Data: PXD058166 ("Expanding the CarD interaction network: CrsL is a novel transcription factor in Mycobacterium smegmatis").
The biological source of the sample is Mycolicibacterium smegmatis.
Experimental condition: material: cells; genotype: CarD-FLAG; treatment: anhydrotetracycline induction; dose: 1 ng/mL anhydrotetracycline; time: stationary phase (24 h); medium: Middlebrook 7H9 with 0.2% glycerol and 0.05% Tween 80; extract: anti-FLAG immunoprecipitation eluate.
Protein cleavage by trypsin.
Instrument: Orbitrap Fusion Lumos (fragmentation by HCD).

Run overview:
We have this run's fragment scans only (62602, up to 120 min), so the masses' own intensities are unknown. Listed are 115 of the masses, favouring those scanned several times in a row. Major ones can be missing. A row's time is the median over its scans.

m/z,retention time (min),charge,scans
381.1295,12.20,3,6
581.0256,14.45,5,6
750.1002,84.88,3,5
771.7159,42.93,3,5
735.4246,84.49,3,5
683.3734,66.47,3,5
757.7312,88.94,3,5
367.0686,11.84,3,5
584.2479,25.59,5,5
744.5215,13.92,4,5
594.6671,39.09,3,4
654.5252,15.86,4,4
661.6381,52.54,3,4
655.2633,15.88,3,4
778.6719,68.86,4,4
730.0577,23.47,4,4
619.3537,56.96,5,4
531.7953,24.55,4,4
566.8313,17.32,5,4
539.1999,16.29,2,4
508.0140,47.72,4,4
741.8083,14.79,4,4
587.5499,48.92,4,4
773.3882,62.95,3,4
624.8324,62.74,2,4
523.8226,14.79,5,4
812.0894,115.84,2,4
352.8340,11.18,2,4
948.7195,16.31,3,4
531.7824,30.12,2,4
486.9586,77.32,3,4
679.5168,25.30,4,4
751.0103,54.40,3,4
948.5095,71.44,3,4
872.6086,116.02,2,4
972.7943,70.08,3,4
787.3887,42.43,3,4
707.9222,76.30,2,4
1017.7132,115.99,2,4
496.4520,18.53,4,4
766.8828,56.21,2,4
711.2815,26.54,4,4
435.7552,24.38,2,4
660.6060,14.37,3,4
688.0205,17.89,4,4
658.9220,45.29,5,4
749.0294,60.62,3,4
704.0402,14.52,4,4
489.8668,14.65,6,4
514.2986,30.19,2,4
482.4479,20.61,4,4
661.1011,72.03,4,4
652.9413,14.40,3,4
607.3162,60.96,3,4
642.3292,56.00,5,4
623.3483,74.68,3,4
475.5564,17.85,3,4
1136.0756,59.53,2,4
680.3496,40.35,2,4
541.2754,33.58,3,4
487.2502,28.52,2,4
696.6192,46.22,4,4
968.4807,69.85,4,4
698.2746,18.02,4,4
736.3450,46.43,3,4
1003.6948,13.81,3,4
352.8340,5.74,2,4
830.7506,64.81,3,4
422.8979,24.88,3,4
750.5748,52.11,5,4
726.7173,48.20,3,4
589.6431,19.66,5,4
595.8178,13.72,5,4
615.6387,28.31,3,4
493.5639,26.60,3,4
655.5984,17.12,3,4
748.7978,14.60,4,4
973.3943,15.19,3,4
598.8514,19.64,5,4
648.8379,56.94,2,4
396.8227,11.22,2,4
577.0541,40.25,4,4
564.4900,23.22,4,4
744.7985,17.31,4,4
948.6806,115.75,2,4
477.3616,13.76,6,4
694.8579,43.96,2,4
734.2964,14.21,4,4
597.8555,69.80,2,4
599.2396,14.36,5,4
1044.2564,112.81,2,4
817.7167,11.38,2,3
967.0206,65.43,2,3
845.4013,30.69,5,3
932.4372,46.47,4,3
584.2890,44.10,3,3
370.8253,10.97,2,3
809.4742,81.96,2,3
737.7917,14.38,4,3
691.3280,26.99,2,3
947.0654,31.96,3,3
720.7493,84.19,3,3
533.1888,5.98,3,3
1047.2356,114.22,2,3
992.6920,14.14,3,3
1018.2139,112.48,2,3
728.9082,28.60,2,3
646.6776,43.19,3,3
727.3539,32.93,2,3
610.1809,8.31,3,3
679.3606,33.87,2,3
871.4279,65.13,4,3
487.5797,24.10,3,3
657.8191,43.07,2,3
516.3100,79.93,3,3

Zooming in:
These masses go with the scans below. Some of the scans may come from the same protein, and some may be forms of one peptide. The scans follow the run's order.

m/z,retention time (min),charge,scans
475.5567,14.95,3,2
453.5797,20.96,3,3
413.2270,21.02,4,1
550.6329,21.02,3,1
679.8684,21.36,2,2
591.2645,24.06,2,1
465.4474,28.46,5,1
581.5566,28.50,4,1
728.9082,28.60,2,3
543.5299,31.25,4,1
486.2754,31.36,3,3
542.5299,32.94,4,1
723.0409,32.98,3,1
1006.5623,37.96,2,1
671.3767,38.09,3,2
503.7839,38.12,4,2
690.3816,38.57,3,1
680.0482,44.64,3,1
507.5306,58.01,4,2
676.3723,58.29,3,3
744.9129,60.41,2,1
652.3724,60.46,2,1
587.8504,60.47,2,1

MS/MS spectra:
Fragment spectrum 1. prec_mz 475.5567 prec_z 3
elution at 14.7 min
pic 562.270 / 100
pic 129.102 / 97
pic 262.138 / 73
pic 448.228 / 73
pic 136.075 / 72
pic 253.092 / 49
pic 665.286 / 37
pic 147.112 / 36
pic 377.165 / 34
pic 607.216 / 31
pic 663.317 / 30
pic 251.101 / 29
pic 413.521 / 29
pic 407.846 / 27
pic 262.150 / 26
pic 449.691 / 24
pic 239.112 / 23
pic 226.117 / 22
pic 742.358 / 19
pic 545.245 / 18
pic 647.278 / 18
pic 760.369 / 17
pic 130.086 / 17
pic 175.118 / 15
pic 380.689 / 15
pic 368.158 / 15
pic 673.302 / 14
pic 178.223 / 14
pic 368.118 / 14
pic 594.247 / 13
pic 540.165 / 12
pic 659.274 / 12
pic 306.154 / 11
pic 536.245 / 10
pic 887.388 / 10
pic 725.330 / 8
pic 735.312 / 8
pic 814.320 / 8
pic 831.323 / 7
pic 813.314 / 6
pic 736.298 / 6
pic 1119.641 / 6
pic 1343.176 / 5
Assignments:
175.118: y1 +R
262.150: y2 +S
448.228: y3 +W
562.270: y4 +N
663.317: y5 +T
760.369: y6 +P
380.689: y6²⁺
306.154: b3 +APH
536.245: b5 +TE
665.286: b6 +E
545.245: y4-NH3
742.358: y6-H2O
647.278: b6-H2O
368.158: int(HTE)
594.247: int(PHTEE)
Putative IDs:
* APHTEEPTNWSR: very high

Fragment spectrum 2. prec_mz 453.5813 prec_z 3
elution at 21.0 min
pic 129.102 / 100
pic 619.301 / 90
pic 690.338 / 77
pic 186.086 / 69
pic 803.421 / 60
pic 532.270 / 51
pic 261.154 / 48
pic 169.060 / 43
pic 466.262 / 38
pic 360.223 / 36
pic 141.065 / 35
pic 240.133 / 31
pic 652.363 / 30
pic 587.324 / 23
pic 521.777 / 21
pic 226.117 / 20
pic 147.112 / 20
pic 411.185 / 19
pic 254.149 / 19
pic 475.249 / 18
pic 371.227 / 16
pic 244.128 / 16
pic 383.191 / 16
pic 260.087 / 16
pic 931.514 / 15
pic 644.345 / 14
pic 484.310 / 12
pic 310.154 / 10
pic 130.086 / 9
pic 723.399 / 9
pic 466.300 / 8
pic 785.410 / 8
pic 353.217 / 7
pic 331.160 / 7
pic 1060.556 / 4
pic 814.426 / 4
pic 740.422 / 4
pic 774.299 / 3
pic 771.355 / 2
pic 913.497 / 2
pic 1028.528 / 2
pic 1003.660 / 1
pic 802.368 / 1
Assignments:
147.112: y1 +K
261.154: y2 +N
360.223: y3 +V
475.249: y4 +D
532.270: y5 +G
619.301: y6 +S
310.154: y6²⁺
690.338: y7 +A
803.421: y8 +L
931.514: y9 +K
466.262: y9²⁺
1060.556: y10 +E
587.324: y11²⁺ +L
644.345: y12²⁺ +N
186.086: b2 +AN
740.422: b7
129.102: y1-H2O
130.086: y1-NH3
244.128: y2-NH3
785.410: y8-H2O
913.497: y9-H2O
521.777: y10-H2O²⁺
169.060: b2-NH3
411.185: b4-NH3
652.363: b6-NH3
723.399: b7-NH3
260.087: int(SGD)
353.217: int(LEK-H2O)
371.227: int(LEK)
484.310: int(LEKL)
Putative IDs:
* ANLEKLASGDVNK: very high

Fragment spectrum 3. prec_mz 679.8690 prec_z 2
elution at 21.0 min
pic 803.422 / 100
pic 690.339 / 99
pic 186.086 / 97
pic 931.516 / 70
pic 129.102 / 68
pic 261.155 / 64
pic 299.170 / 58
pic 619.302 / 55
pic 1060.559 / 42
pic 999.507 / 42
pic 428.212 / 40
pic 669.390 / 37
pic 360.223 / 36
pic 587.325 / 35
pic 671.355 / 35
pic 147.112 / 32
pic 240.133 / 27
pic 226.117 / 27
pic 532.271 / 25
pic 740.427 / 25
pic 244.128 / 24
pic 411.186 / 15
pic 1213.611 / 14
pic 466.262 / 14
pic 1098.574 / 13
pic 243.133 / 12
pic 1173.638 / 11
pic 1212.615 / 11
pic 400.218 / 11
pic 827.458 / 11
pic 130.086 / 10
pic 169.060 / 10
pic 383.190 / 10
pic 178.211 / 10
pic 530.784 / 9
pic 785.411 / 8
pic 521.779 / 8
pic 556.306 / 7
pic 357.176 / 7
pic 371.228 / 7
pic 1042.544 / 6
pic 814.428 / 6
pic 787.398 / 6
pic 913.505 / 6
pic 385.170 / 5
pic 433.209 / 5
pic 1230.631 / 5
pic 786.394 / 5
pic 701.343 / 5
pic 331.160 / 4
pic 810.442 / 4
The same neutral mass as scan 2, at another charge and at about the same time. Shared peaks include that scan's y5, y6, y7, y8, y9, y9²⁺, y10 and y11²⁺.
Assignments:
147.112: y1 +K
261.155: y2 +N
360.223: y3 +V
532.271: y5 +GD
619.302: y6 +S
690.339: y7 +A
803.422: y8 +L
931.516: y9 +K
466.262: y9²⁺
1060.559: y10 +E
530.784: y10²⁺
1173.638: y11 +L
587.325: y11²⁺
186.086: b2 +AN
299.170: b3 +L
428.212: b4 +E
556.306: b5 +K
669.390: b6 +L
740.427: b7 +A
827.458: b8 +S
999.507: b10 +GD
1098.574: b11 +V
1212.615: b12 +N
129.102: y1-H2O
130.086: y1-NH3
244.128: y2-NH3
785.411: y8-H2O
786.394: y8-NH3
913.505: y9-H2O
1042.544: y10-H2O
521.779: y10-H2O²⁺
169.060: b2-NH3
411.186: b4-NH3
400.218: a4
671.355: p-NH3²⁺
243.133: int(LE)
357.176: int(NLE)
371.228: int(LEK)
1213.611: b12 M+1
Putative IDs:
* ANLEKLASGDVNK: very high

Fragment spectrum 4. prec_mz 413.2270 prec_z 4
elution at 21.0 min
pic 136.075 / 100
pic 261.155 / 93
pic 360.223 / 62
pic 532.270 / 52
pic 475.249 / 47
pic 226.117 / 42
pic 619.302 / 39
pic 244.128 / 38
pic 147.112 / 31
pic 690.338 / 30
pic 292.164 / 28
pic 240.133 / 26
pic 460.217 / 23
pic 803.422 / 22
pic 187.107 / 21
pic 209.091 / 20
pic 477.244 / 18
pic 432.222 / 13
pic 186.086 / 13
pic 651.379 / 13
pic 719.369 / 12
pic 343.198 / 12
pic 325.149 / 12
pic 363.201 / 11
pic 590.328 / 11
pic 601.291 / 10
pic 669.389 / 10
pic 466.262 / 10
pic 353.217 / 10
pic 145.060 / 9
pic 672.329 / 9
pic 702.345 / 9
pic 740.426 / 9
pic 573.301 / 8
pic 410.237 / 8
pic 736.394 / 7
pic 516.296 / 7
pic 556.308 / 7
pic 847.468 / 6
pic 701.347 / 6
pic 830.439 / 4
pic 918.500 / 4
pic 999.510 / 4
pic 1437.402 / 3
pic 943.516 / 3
Compared with scan 3, the neutral mass is about 291.16 Da heavier. The peaks in common include that scan's y1, y2, y3, y5, y6, y7, y8 and y9²⁺. Moved by the same mass: scan 3's b2 to 477.244 (b4 here), b3 to 590.328 (b5 here), b4 to 719.369 (b6 here), b5 to 847.468 (b7 here).
Assignments:
147.112: y1 +K
261.155: y2 +N
360.223: y3 +V
475.249: y4 +D
532.270: y5 +G
619.302: y6 +S
690.338: y7 +A
803.422: y8 +L
466.262: y9²⁺ +K
292.164: b2 +YK
363.201: b3 +A
477.244: b4 +N
590.328: b5 +L
719.369: b6 +E
847.468: b7 +K
516.296: b9²⁺ +LA
244.128: y2-NH3
343.198: y3-NH3
601.291: y6-H2O
672.329: y7-H2O
460.217: b4-NH3
573.301: b5-NH3
702.345: b6-NH3
830.439: b7-NH3
943.516: b8-NH3
145.060: int(SG)
186.086: int(AN)
136.075: imm. Y
Putative IDs:
* YKANLEKLASGDVNK: very high

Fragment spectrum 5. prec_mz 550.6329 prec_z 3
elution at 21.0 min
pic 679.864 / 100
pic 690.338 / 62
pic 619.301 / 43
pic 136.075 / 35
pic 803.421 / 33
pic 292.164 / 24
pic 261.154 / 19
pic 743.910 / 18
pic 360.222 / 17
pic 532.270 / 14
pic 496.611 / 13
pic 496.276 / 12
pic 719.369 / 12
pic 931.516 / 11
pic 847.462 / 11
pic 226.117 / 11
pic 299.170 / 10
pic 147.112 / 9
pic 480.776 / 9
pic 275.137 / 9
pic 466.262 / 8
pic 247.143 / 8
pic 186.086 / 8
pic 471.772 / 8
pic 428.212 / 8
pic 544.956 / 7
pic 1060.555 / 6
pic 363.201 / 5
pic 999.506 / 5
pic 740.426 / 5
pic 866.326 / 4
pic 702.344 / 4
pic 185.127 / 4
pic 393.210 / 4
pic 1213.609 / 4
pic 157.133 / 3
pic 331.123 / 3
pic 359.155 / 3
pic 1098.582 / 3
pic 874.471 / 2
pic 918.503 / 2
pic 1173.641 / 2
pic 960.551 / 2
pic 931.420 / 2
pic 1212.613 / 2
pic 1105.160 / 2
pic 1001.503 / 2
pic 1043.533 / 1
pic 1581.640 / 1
The same neutral mass as scan 4, at another charge and at about the same time. The peaks in common include that scan's y1, y2, y3, y5, y6, y7, y8 and y9²⁺.
Assignments:
147.112: y1 +K
261.154: y2 +N
360.222: y3 +V
532.270: y5 +GD
619.301: y6 +S
690.338: y7 +A
803.421: y8 +L
931.516: y9 +K
466.262: y9²⁺
1060.555: y10 +E
1173.641: y11 +L
679.864: y13²⁺ +AN
743.910: y14²⁺ +K
496.276: y14³⁺
292.164: b2 +YK
363.201: b3 +A
719.369: b6 +NLE
847.462: b7 +K
960.551: b8 +L
480.776: b8²⁺
393.210: y8-H2O²⁺
1043.533: y10-NH3
275.137: b2-NH3
702.344: b6-NH3
471.772: b8-H2O²⁺
544.956: p-NH3³⁺
157.133: int(LA-CO)
185.127: int(LA)
186.086: int(AN)
299.170: int(ANL)
331.123: int(ASGD)
359.155: int(SGDV)
428.212: int(ANLE)
136.075: imm. Y
496.611: y14³⁺ M+1
Putative IDs:
* YKANLEKLASGDVNK: very high

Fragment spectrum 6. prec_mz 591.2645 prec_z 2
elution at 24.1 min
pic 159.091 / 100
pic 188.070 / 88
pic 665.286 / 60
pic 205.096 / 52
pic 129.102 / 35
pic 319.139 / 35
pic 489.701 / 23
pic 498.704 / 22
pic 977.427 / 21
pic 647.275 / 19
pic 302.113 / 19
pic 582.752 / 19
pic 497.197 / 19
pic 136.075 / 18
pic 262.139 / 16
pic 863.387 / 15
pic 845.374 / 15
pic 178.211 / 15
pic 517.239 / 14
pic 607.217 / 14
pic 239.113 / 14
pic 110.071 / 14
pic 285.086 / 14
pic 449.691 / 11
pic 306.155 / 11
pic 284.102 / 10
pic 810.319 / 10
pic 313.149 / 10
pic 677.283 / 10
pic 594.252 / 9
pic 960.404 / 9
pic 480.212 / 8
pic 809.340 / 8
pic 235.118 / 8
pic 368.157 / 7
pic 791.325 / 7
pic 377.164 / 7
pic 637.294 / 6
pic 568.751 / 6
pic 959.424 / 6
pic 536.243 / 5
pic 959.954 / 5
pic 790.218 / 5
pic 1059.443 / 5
Relative to scan 1, this peptide measures about 243.13 Da lighter. Recurring here: that scan's b3, b5 and b6. Shifted by that mass: that scan's y3 to 205.096 (y1 here), y4 to 319.139 (y2 here), y6 to 517.239 (y4 here).
Assignments:
205.096: y1 +W
319.139: y2 +N
517.239: y4 +PT
306.155: b3 +APH
536.243: b5 +TE
665.286: b6 +E
863.387: b8 +PT
977.427: b9 +N
302.113: y2-NH3
498.704: y8-NH3²⁺
647.275: b6-H2O
845.374: b8-H2O
959.424: b9-H2O
960.404: b9-NH3
480.212: b9-H2O²⁺
637.294: a6
582.752: p-NH3²⁺
235.118: int(PH)
239.113: int(HT)
313.149: int(PTN)
368.157: int(HTE)
497.197: int(HTEE)
594.252: int(PHTEE)
110.071: imm. H
159.091: imm. W
Putative IDs:
* APHTEEPTNW: very high

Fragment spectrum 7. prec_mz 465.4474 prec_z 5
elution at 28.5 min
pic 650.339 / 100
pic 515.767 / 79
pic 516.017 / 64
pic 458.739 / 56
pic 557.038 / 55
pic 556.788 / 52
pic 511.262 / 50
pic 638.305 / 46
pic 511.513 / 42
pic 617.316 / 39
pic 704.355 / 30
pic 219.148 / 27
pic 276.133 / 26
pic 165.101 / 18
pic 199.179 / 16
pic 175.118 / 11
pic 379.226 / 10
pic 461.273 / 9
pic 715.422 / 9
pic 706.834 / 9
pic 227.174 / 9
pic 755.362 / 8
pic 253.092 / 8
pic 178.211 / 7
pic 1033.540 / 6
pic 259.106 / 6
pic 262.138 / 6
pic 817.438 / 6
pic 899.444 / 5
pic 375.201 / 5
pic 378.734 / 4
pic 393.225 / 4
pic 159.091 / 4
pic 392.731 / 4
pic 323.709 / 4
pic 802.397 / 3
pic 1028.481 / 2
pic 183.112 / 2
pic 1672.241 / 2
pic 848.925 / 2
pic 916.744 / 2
Assignments:
175.118: y1 +R
458.739: y7²⁺
638.305: y10²⁺ +TEE
706.834: y11²⁺ +H
755.362: y12²⁺ +P
617.316: y15³⁺ +LRA
650.339: y16³⁺ +V
375.201: b3 +VFQ
802.397: y6-NH3
899.444: y7-NH3
1028.481: y8-NH3
219.148: a2
159.091: imm. W
Putative IDs:
* VFQVLRAPHTEEPTNWSRR: high

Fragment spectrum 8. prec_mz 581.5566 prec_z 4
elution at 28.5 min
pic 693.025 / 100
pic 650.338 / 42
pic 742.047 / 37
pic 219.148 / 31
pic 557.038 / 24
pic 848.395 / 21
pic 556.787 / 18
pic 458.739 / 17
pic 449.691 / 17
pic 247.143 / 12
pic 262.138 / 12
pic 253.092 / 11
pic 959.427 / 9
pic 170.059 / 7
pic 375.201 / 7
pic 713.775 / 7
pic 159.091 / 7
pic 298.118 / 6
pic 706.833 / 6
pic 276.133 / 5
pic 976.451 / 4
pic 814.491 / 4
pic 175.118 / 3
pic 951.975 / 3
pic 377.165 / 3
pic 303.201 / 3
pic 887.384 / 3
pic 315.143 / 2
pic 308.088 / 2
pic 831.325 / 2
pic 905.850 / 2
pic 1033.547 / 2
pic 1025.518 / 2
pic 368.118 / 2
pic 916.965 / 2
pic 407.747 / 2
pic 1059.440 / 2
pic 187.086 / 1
The same neutral mass as scan 7, in a different charge state and at about the same time. The peaks in common include scan 7's b3, y1, y7²⁺, y11²⁺ and y16³⁺.
Assignments:
175.118: y1 +R
458.739: y7²⁺
706.833: y11²⁺
650.338: y16³⁺
693.025: y17³⁺ +Q
742.047: y18³⁺ +F
556.787: y18⁴⁺
247.143: b2 +VF
375.201: b3 +Q
814.491: b7
407.747: b7²⁺
219.148: a2
276.133: int(FQ)
159.091: imm. W
557.038: y18⁴⁺ M+1
Putative IDs:
* VFQVLRAPHTEEPTNWSRR: high

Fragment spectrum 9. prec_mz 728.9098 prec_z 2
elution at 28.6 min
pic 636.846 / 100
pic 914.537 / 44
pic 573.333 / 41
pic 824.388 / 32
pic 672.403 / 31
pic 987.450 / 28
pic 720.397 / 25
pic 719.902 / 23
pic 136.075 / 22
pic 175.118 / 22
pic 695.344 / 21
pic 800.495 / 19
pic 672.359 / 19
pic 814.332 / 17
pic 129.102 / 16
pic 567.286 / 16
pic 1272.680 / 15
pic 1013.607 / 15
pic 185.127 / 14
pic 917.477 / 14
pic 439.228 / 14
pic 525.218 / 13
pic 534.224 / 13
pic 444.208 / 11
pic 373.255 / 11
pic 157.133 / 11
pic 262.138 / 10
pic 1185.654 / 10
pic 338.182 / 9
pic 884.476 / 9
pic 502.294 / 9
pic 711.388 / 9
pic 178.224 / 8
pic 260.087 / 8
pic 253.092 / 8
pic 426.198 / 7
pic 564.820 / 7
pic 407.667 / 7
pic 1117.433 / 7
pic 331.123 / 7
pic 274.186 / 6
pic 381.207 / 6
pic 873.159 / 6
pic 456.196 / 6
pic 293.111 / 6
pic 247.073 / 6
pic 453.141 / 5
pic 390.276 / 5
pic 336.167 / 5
Assignments:
175.118: y1 +R
274.186: y2 +V
373.255: y3 +V
502.294: y4 +E
573.333: y5 +A
672.403: y6 +V
800.495: y7 +K
914.537: y8 +N
1013.607: y9 +V
564.820: y10²⁺ +D
1185.654: y11 +G
1272.680: y12 +S
636.846: y12²⁺
672.359: y13²⁺ +A
185.127: b2 +LA
444.208: b5 +SGD
884.476: b9
426.198: b5-H2O
157.133: a2
719.902: p-H2O²⁺
720.397: p-NH3²⁺
260.087: int(SGD)
331.123: int(ASGD)
Putative IDs:
* LASGDVNKVAEVVR: very high
Likely also present: VC[Carbamidomethyl]SHLGC[Carbamidomethyl]PSSLYEQQTYR, charge 3, m/z 729.00; its peaks: y2 338.182, y3 439.228, y4 567.286, y5 695.344, b7 814.332, y6 824.388, y7 987.450

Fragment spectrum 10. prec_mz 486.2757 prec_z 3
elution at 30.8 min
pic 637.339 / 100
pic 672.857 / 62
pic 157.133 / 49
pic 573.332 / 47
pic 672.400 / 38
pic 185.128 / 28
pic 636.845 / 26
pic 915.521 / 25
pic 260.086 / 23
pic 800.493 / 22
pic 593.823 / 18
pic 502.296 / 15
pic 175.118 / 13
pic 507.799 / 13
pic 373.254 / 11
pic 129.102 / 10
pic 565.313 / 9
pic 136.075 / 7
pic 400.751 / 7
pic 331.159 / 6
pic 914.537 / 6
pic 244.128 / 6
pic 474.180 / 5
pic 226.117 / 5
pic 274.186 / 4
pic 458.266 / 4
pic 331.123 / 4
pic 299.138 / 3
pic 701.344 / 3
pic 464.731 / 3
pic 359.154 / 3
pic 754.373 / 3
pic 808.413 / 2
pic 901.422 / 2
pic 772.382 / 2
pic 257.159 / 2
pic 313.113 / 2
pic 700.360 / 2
Same neutral mass as scan 9, in a different charge state, but 2 min later. Shared peaks include scan 9's y2, y3, y4, y5, y6, y7, y8 and y12²⁺.
Assignments:
175.118: y1 +R
274.186: y2 +V
373.254: y3 +V
502.296: y4 +E
573.332: y5 +A
672.400: y6 +V
800.493: y7 +K
400.751: y7²⁺
914.537: y8 +N
636.845: y12²⁺
185.128: b2 +LA
257.159: y2-NH3
157.133: a2
260.086: int(SGD)
331.123: int(ASGD)
359.154: int(SGDV)
Putative IDs:
* LASGDVNKVAEVVR: very high

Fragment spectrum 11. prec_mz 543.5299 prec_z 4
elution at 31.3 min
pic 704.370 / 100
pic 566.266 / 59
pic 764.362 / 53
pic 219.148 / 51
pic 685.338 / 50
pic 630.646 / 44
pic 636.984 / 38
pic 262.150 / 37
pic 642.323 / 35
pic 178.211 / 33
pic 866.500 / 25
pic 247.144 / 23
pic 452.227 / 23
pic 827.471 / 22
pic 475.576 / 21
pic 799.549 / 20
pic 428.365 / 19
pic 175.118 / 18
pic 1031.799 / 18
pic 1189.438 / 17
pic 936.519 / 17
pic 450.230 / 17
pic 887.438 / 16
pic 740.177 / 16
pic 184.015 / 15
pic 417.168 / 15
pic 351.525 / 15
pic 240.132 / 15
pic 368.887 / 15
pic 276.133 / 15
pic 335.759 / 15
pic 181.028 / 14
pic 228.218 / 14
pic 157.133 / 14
Assignments:
175.118: y1 +R
262.150: y2 +S
452.227: y3 +W[Trp->Kynurenin]
566.266: y4 +N
764.362: y6 +PT
642.323: y16³⁺
247.144: b2 +VF
704.370: b12²⁺
219.148: a2
276.133: int(FQ)
Putative IDs:
* VFQVLRAPHTEEPTNW[Trp->Kynurenin]SR: low

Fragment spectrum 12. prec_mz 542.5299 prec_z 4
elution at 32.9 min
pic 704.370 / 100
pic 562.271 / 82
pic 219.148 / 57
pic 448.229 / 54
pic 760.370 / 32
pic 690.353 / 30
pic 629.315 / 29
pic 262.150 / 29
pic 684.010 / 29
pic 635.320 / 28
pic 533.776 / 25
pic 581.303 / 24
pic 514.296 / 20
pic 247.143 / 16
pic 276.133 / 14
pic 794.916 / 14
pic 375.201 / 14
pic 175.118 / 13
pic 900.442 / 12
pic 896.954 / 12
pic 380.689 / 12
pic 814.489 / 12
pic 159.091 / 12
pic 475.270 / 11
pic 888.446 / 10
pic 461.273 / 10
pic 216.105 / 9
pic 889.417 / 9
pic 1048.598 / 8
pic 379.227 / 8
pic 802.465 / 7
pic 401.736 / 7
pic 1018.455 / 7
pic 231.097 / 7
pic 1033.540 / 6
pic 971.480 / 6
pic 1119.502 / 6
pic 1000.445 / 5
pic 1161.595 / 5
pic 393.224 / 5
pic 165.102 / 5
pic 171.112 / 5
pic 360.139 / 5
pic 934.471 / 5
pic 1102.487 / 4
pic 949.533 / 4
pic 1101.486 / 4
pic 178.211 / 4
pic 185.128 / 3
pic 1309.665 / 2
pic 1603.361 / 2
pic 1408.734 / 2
Compared with scan 8, this peptide measures about 156.11 Da lighter. The peaks in common include that scan's b2, b3, b7 and y1. Shifted by that mass, divided by the ion's charge: scan 8's y7²⁺ to 380.689 (y6²⁺ here).
Assignments:
175.118: y1 +R
262.150: y2 +S
448.229: y3 +W
562.271: y4 +N
760.370: y6 +PT
380.689: y6²⁺
889.417: y7 +E
1018.455: y8 +E
1119.502: y9 +T
896.954: y15²⁺
247.143: b2 +VF
375.201: b3 +Q
814.489: b7
1048.598: b9 +PH
704.370: b12²⁺ +TEE
216.105: y3-NH3²⁺
1000.445: y8-H2O
1101.486: y9-H2O
888.446: y15-NH3²⁺
219.148: a2
231.097: int(TE)
276.133: int(FQ)
360.139: int(TEE)
159.091: imm. W
1102.487: y9-H2O M+1
Putative IDs:
* VFQVLRAPHTEEPTNWSR: very high

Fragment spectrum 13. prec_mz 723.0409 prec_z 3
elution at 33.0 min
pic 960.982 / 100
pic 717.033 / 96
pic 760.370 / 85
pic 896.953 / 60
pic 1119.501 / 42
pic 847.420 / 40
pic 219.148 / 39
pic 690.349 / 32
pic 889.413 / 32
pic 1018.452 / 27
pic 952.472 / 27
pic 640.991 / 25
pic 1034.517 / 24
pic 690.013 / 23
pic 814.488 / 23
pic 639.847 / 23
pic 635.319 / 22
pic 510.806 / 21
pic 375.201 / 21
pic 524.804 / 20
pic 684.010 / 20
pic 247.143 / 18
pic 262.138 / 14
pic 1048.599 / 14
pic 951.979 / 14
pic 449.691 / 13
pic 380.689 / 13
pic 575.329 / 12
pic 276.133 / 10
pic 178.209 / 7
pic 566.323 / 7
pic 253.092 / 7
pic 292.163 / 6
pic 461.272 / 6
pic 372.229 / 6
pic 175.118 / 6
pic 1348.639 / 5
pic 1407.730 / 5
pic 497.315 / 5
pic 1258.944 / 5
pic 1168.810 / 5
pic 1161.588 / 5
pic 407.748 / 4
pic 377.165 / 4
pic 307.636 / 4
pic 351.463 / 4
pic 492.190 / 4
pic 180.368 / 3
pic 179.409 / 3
Same neutral mass as scan 12, at another charge and at about the same time. The peaks in common include that scan's b9, y1, y6, y6²⁺, y7, y8, y9 and y15²⁺.
Assignments:
175.118: y1 +R
760.370: y6
380.689: y6²⁺
889.413: y7 +E
1018.452: y8 +E
1119.501: y9 +T
847.420: y14²⁺
896.953: y15²⁺ +V
960.982: y16²⁺ +Q
640.991: y16³⁺
1034.517: y17²⁺ +F
690.013: y17³⁺
247.143: b2 +VF
375.201: b3 +Q
372.229: b6²⁺ +VLR
814.488: b7 +A
407.748: b7²⁺
1048.599: b9 +PH
524.804: b9²⁺
575.329: b10²⁺ +T
639.847: b11²⁺ +E
1407.730: b12 +E
951.979: y16-H2O²⁺
952.472: y16-NH3²⁺
566.323: b10-H2O²⁺
219.148: a2
717.033: p-H2O³⁺
276.133: int(FQ)
497.315: int(QVLR)
690.349: y17³⁺ M+1
Putative IDs:
* VFQVLRAPHTEEPTNWSR: very high

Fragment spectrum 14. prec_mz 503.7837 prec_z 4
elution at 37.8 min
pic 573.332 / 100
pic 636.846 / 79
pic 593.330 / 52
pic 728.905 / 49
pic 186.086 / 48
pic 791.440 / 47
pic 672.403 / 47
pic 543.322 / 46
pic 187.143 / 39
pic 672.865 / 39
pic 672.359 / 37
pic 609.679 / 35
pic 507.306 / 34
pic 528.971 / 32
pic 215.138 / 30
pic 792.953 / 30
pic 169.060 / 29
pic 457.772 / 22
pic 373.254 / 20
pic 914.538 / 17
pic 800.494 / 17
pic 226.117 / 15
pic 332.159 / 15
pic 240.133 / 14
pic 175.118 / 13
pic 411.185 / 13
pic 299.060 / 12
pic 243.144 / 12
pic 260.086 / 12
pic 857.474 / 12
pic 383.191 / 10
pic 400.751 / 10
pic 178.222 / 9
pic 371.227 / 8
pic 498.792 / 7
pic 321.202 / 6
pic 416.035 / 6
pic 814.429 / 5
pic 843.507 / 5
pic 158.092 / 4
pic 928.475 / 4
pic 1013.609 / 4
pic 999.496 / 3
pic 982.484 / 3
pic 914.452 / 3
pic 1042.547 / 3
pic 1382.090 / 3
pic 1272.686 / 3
Compared with scan 10, the neutral mass is about 555.30 Da heavier. Shared peaks include that scan's y1, y3, y5, y6, y7, y7²⁺, y8 and y12²⁺.
Assignments:
175.118: y1 +R
373.254: y3 +VV
573.332: y5 +AE
672.403: y6 +V
800.494: y7 +K
400.751: y7²⁺
914.538: y8 +N
457.772: y8²⁺
1013.609: y9 +V
507.306: y9²⁺
593.330: y11²⁺ +GD
1272.686: y12 +S
636.846: y12²⁺
672.359: y13²⁺ +A
728.905: y14²⁺ +L
792.953: y15²⁺ +K
528.971: y15³⁺
857.474: y16²⁺ +E
609.679: y17³⁺ +L
186.086: b2 +AN
498.792: y9-NH3²⁺
169.060: b2-NH3
411.185: b4-NH3
982.484: b10-NH3
158.092: a2
243.144: int(NK)
260.086: int(SGD)
371.227: int(LEK)
672.865: y13²⁺ M+1
Putative IDs:
* ANLEKLASGDVNKVAEVVR: very high

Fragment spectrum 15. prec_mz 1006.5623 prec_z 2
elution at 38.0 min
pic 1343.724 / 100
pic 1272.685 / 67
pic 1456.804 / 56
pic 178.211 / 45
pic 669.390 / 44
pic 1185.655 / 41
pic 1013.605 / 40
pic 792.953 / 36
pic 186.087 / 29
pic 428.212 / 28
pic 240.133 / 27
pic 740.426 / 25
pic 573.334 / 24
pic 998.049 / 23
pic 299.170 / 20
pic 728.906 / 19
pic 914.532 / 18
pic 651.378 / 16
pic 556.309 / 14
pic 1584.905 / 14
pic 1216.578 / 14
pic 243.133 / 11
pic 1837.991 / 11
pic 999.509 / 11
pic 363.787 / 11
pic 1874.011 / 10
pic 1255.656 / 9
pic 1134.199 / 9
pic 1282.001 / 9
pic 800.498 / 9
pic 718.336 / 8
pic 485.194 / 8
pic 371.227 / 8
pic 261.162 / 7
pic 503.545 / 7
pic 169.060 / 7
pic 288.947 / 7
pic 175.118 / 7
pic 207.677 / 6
Same neutral mass as scan 14, in a different charge state and at about the same time. The peaks in common include scan 14's y1, y5, y7, y8, y9, y12, y14²⁺ and y15²⁺.
Assignments:
175.118: y1 +R
573.334: y5
800.498: y7 +KV
914.532: y8 +N
1013.605: y9 +V
1185.655: y11 +GD
1272.685: y12 +S
1343.724: y13 +A
1456.804: y14 +L
728.906: y14²⁺
1584.905: y15 +K
792.953: y15²⁺
186.087: b2 +AN
299.170: b3 +L
428.212: b4 +E
556.309: b5 +K
669.390: b6 +L
740.426: b7 +A
999.509: b10 +SGD
1837.991: b18
1255.656: y12-NH3
169.060: b2-NH3
651.378: b6-H2O
998.049: p-NH3²⁺
243.133: int(LE)
371.227: int(LEK)
Putative IDs:
* ANLEKLASGDVNKVAEVVR: very high

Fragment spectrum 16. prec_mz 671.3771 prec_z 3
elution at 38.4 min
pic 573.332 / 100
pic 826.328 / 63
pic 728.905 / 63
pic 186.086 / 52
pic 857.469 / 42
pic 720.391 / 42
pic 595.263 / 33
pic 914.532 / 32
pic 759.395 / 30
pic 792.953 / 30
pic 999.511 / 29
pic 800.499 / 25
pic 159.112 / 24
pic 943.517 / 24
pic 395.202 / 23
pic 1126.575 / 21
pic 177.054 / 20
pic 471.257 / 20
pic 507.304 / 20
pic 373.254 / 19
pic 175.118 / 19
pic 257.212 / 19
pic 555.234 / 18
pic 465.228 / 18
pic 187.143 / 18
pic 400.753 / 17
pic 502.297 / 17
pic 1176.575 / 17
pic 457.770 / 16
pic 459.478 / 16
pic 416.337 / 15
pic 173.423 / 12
Same neutral mass as scan 15, at another charge and at about the same time. Shared peaks include that scan's b2, b10, y1, y5, y7, y8, y14²⁺ and y15²⁺.
Assignments:
175.118: y1 +R
373.254: y3 +VV
502.297: y4 +E
573.332: y5 +A
800.499: y7 +KV
400.753: y7²⁺
914.532: y8 +N
457.770: y8²⁺
507.304: y9²⁺ +V
728.905: y14²⁺
792.953: y15²⁺ +K
857.469: y16²⁺ +E
186.086: b2 +AN
999.511: b10
720.391: b14²⁺
Putative IDs:
* ANLEKLASGDVNKVAEVVR: very high

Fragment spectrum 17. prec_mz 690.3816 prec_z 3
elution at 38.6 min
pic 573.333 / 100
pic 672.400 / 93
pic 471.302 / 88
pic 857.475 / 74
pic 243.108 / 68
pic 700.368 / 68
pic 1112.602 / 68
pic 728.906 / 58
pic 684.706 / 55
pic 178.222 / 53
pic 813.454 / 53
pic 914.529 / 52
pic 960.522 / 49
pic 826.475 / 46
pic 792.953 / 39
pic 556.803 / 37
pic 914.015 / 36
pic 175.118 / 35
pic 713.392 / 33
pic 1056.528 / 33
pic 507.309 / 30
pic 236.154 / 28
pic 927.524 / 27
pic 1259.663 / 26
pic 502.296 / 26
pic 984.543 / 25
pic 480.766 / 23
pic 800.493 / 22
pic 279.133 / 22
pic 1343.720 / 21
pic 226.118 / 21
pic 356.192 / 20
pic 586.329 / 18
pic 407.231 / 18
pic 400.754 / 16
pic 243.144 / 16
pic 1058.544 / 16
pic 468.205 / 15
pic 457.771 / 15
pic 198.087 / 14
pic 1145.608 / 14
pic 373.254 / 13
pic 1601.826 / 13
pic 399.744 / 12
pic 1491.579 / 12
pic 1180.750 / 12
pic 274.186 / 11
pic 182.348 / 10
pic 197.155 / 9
Relative to scan 15, this peptide measures about 57.01 Da heavier. Recurring here: that scan's y1, y5, y7, y8, y13, y14²⁺ and y15²⁺. Moved by the same mass: scan 15's b3 to 356.192, b10 to 1056.528.
Assignments:
175.118: y1 +R
274.186: y2 +V
373.254: y3 +V
502.296: y4 +E
573.333: y5 +A
672.400: y6 +V
800.493: y7 +K
400.754: y7²⁺
914.529: y8 +N
457.771: y8²⁺
507.309: y9²⁺ +V
1343.720: y13
728.906: y14²⁺ +L
792.953: y15²⁺ +K
857.475: y16²⁺ +E
914.015: y17²⁺ +L
243.108: b2 +[Carbamidomethyl]-AN
356.192: b3 +L
1056.528: b10
468.205: b4-NH3
684.706: p-NH3³⁺
243.144: int(NK)
Putative IDs:
* [Carbamidomethyl]-ANLEKLASGDVNKVAEVVR: moderate

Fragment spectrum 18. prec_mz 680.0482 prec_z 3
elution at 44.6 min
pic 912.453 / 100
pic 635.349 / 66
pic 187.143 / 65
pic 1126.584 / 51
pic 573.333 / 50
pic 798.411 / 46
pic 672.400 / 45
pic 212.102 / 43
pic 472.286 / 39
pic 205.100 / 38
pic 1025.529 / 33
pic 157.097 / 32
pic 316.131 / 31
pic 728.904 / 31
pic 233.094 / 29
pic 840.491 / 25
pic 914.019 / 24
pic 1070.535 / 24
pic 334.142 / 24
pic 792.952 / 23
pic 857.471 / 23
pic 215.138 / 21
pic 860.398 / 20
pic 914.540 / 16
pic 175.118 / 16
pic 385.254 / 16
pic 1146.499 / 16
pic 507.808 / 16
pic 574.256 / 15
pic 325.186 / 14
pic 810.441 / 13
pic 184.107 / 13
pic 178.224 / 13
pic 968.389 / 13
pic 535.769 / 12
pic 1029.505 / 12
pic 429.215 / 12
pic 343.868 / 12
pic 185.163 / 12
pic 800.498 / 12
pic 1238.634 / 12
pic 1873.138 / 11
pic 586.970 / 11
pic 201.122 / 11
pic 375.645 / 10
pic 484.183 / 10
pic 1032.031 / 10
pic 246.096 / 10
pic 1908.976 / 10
Compared with scan 15, this peptide measures about 26.01 Da heavier. Shared peaks include that scan's y1, y5, y7, y8, y14²⁺ and y15²⁺. Moved by the same mass: that scan's b2 to 212.102, b3 to 325.186, b10 to 1025.529.
Assignments:
175.118: y1 +R
573.333: y5
672.400: y6 +V
800.498: y7 +K
914.540: y8 +N
728.904: y14²⁺
792.952: y15²⁺ +K
857.471: y16²⁺ +E
914.019: y17²⁺ +L
212.102: b2 +[Delta:H(2)C(2)]-AN
325.186: b3 +L
1025.529: b10
1238.634: b12 +VN
184.107: a2
Putative IDs:
* [Delta:H(2)C(2)]-ANLEKLASGDVNKVAEVVR: moderate

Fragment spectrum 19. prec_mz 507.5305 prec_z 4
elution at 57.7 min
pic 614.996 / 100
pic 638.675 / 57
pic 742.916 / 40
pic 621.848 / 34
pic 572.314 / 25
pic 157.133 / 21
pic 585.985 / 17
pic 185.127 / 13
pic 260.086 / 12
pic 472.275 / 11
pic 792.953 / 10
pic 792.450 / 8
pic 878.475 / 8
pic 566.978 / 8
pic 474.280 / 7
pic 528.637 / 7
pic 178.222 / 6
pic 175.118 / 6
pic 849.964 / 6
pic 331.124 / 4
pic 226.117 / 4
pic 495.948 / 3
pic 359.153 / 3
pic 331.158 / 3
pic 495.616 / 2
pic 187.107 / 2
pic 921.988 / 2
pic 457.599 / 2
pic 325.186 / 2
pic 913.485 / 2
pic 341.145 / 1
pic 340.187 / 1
Compared with scan 10, the neutral mass is about 570.29 Da heavier. Shared peaks include scan 10's b2 and y1. Shifted by that mass, divided by the ion's charge: scan 10's y12²⁺ to 921.988 (y16²⁺ here).
Assignments:
175.118: y1 +R
474.280: y3 +LW
472.275: y7²⁺
572.314: y9²⁺ +AE
621.848: y10²⁺ +V
457.599: y11³⁺ +K
742.916: y12²⁺ +N
495.616: y12³⁺
792.450: y13²⁺ +V
528.637: y13³⁺
849.964: y14²⁺ +D
566.978: y14³⁺
878.475: y15²⁺ +G
585.985: y15³⁺
921.988: y16²⁺ +S
614.996: y16³⁺
638.675: y17³⁺ +A
185.127: b2 +LA
913.485: y16-NH3²⁺
157.133: a2
260.086: int(SGD)
331.124: int(ASGD)
359.153: int(SGDV)
495.948: y12³⁺ M+1
792.953: y13²⁺ M+1
Putative IDs:
* LASGDVNKVAEVVRDLWR: very high

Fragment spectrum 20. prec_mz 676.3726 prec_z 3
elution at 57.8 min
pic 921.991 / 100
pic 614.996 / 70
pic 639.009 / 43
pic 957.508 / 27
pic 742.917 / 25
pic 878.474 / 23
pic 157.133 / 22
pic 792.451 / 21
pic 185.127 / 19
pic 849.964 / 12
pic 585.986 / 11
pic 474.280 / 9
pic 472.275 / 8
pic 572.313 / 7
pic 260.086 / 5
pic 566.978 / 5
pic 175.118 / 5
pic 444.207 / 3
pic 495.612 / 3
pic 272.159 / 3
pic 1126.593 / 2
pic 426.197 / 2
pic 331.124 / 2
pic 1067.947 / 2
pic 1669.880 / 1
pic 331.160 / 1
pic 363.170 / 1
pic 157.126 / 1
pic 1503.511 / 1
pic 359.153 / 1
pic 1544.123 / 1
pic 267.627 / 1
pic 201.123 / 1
Same neutral mass as scan 19, at another charge and at about the same time. The peaks in common include that scan's y9²⁺, y12²⁺, y13²⁺, y14²⁺, y15²⁺, y15³⁺, y16²⁺ and y16³⁺.
Assignments:
175.118: y1 +R
474.280: y3 +LW
472.275: y7²⁺
572.313: y9²⁺ +AE
742.917: y12²⁺ +NKV
792.451: y13²⁺ +V
849.964: y14²⁺ +D
878.474: y15²⁺ +G
585.986: y15³⁺
921.991: y16²⁺ +S
614.996: y16³⁺
957.508: y17²⁺ +A
185.127: b2 +LA
272.159: b3 +S
444.207: b5 +GD
1126.593: y9-NH3
426.197: b5-H2O
157.133: a2
260.086: int(SGD)
331.124: int(ASGD)
359.153: int(SGDV)
Putative IDs:
* LASGDVNKVAEVVRDLWR: very high

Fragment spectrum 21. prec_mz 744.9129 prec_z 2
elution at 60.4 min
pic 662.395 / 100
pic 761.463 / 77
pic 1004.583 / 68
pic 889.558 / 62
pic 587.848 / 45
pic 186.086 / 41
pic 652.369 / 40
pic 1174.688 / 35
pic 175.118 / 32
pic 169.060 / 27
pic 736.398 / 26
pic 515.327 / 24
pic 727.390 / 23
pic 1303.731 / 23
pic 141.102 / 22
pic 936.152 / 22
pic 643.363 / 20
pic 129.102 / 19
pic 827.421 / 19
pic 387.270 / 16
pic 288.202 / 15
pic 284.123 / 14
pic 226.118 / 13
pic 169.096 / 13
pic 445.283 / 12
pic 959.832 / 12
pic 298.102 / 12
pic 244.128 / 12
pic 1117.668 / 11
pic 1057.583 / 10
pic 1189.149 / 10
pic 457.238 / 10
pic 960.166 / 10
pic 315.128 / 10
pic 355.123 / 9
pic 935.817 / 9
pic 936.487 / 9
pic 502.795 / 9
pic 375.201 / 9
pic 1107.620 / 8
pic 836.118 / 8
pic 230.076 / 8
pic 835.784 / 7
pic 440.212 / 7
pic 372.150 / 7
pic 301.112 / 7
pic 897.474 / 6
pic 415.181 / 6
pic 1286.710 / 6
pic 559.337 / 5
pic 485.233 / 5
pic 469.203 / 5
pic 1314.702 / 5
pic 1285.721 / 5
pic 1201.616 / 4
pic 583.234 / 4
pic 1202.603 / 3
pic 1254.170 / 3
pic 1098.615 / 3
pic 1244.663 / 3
Assignments:
175.118: y1 +R
288.202: y2 +L
387.270: y3 +V
515.327: y4 +Q
662.395: y5 +F
761.463: y6 +V
889.558: y7 +K
445.283: y7²⁺
1004.583: y8 +D
502.795: y8²⁺
1117.668: y9 +L
559.337: y9²⁺
1174.688: y10 +G
587.848: y10²⁺
1303.731: y11 +E
652.369: y11²⁺
186.086: b2 +GQ
315.128: b3 +E
372.150: b4 +G
485.233: b5 +L
827.421: b8 +DKV
1201.616: b11 +FQV
1314.702: b12 +L
1285.721: y11-H2O
1286.710: y11-NH3
643.363: y11-H2O²⁺
169.060: b2-NH3
298.102: b3-NH3
355.123: b4-NH3
583.234: b6-NH3
457.238: a5
736.398: p-NH3²⁺
244.128: int(DK)
375.201: int(VFQ)
415.181: int(EGLD)
Putative IDs:
* GQEGLDKVFQVLR: very high

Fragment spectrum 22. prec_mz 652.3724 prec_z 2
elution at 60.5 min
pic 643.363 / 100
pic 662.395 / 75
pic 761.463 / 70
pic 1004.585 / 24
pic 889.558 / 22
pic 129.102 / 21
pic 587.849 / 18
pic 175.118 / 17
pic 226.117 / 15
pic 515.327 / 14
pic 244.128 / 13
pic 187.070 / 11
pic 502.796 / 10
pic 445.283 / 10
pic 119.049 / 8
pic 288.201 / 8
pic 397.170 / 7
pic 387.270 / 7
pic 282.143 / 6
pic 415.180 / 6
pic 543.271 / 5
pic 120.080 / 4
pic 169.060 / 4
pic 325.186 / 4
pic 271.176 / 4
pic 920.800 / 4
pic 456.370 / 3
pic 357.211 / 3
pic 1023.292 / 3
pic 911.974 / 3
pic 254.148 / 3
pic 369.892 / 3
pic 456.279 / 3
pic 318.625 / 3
Relative to scan 21, the neutral mass is about 185.08 Da lighter. Recurring here: scan 21's y4, y5, y6, y7, y7²⁺, y8, y8²⁺ and y10²⁺. Moved by the same mass: scan 21's b4 to 187.070 (b2 here).
Assignments:
175.118: y1 +R
288.201: y2 +L
387.270: y3 +V
515.327: y4 +Q
662.395: y5 +F
761.463: y6 +V
889.558: y7 +K
445.283: y7²⁺
1004.585: y8 +D
502.796: y8²⁺
587.849: y10²⁺ +GL
187.070: b2 +EG
415.180: b4 +LD
543.271: b5 +K
271.176: y2-NH3
169.060: b2-H2O
282.143: b3-H2O
397.170: b4-H2O
643.363: p-H2O²⁺
244.128: int(DK)
357.211: int(LDK)
456.279: int(LDKV)
120.080: imm. F
Putative IDs:
* EGLDKVFQVLR: very high

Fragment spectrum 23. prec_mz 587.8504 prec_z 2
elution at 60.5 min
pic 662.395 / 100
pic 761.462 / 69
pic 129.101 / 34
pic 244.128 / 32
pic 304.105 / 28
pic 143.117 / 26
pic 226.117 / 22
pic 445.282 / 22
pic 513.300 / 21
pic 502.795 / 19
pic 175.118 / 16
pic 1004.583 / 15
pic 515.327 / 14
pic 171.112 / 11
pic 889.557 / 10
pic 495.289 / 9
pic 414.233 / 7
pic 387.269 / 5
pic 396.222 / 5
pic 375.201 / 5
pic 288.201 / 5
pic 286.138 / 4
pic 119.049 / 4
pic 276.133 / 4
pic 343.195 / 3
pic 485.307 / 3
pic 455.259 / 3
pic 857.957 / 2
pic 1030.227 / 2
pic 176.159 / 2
Relative to scan 22, this peptide measures about 129.04 Da lighter. Shared peaks include that scan's y3, y4, y5, y6, y7, y7²⁺, y8 and y8²⁺. Moved by the same mass: scan 22's b4 to 286.138 (b3 here), b5 to 414.233 (b4 here).
Assignments:
175.118: y1 +R
288.201: y2 +L
387.269: y3 +V
515.327: y4 +Q
662.395: y5 +F
761.462: y6 +V
889.557: y7 +K
445.282: y7²⁺
1004.583: y8 +D
502.795: y8²⁺
171.112: b2 +GL
286.138: b3 +D
414.233: b4 +K
513.300: b5 +V
396.222: b4-H2O
495.289: b5-H2O
143.117: a2
485.307: a5
244.128: int(DK)
276.133: int(FQ)
343.195: int(DKV)
375.201: int(VFQ)
Putative IDs:
* GLDKVFQVLR: very high

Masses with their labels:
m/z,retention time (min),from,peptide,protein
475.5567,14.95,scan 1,APHTEEPTNWSR,carD
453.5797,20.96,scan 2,ANLEKLASGDVNK,carD
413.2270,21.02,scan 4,YKANLEKLASGDVNK,carD
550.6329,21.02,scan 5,YKANLEKLASGDVNK,carD
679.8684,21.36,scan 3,ANLEKLASGDVNK,carD
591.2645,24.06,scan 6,APHTEEPTNW,carD
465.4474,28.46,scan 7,VFQVLRAPHTEEPTNWSRR,carD
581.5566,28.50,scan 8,VFQVLRAPHTEEPTNWSRR,carD
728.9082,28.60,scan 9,LASGDVNKVAEVVR,carD
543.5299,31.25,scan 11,VFQVLRAPHTEEPTNW[Trp->Kynurenin]SR (only a guess),"carD, if the peptide is right"
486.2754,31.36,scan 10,LASGDVNKVAEVVR,carD
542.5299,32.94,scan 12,VFQVLRAPHTEEPTNWSR,carD
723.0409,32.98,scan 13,VFQVLRAPHTEEPTNWSR,carD
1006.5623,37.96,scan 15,ANLEKLASGDVNKVAEVVR,carD
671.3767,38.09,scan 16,ANLEKLASGDVNKVAEVVR,carD
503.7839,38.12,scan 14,ANLEKLASGDVNKVAEVVR,carD
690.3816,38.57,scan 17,[Carbamidomethyl]-ANLEKLASGDVNKVAEVVR (uncertain),"carD, if the peptide is right"
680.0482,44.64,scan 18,[Delta:H(2)C(2)]-ANLEKLASGDVNKVAEVVR (uncertain),"carD, if the peptide is right"
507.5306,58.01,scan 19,LASGDVNKVAEVVRDLWR,carD
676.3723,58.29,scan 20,LASGDVNKVAEVVRDLWR,carD
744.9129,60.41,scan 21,GQEGLDKVFQVLR,carD
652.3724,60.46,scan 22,EGLDKVFQVLR,carD
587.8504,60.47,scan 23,GLDKVFQVLR,carD

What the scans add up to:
- Scans 1, 2, 3, 4, 5, 6, 7, 8, 9, 10, 12, 13, 14, 15, 16, 19, 20, 21, 22 and 23: 12 peptides of RNA polymerase-binding transcription factor CarD (carD, A0R561). These scans cover residues 63-113 of its 162 residues. Scans 11, 17 and 18 may belong here too.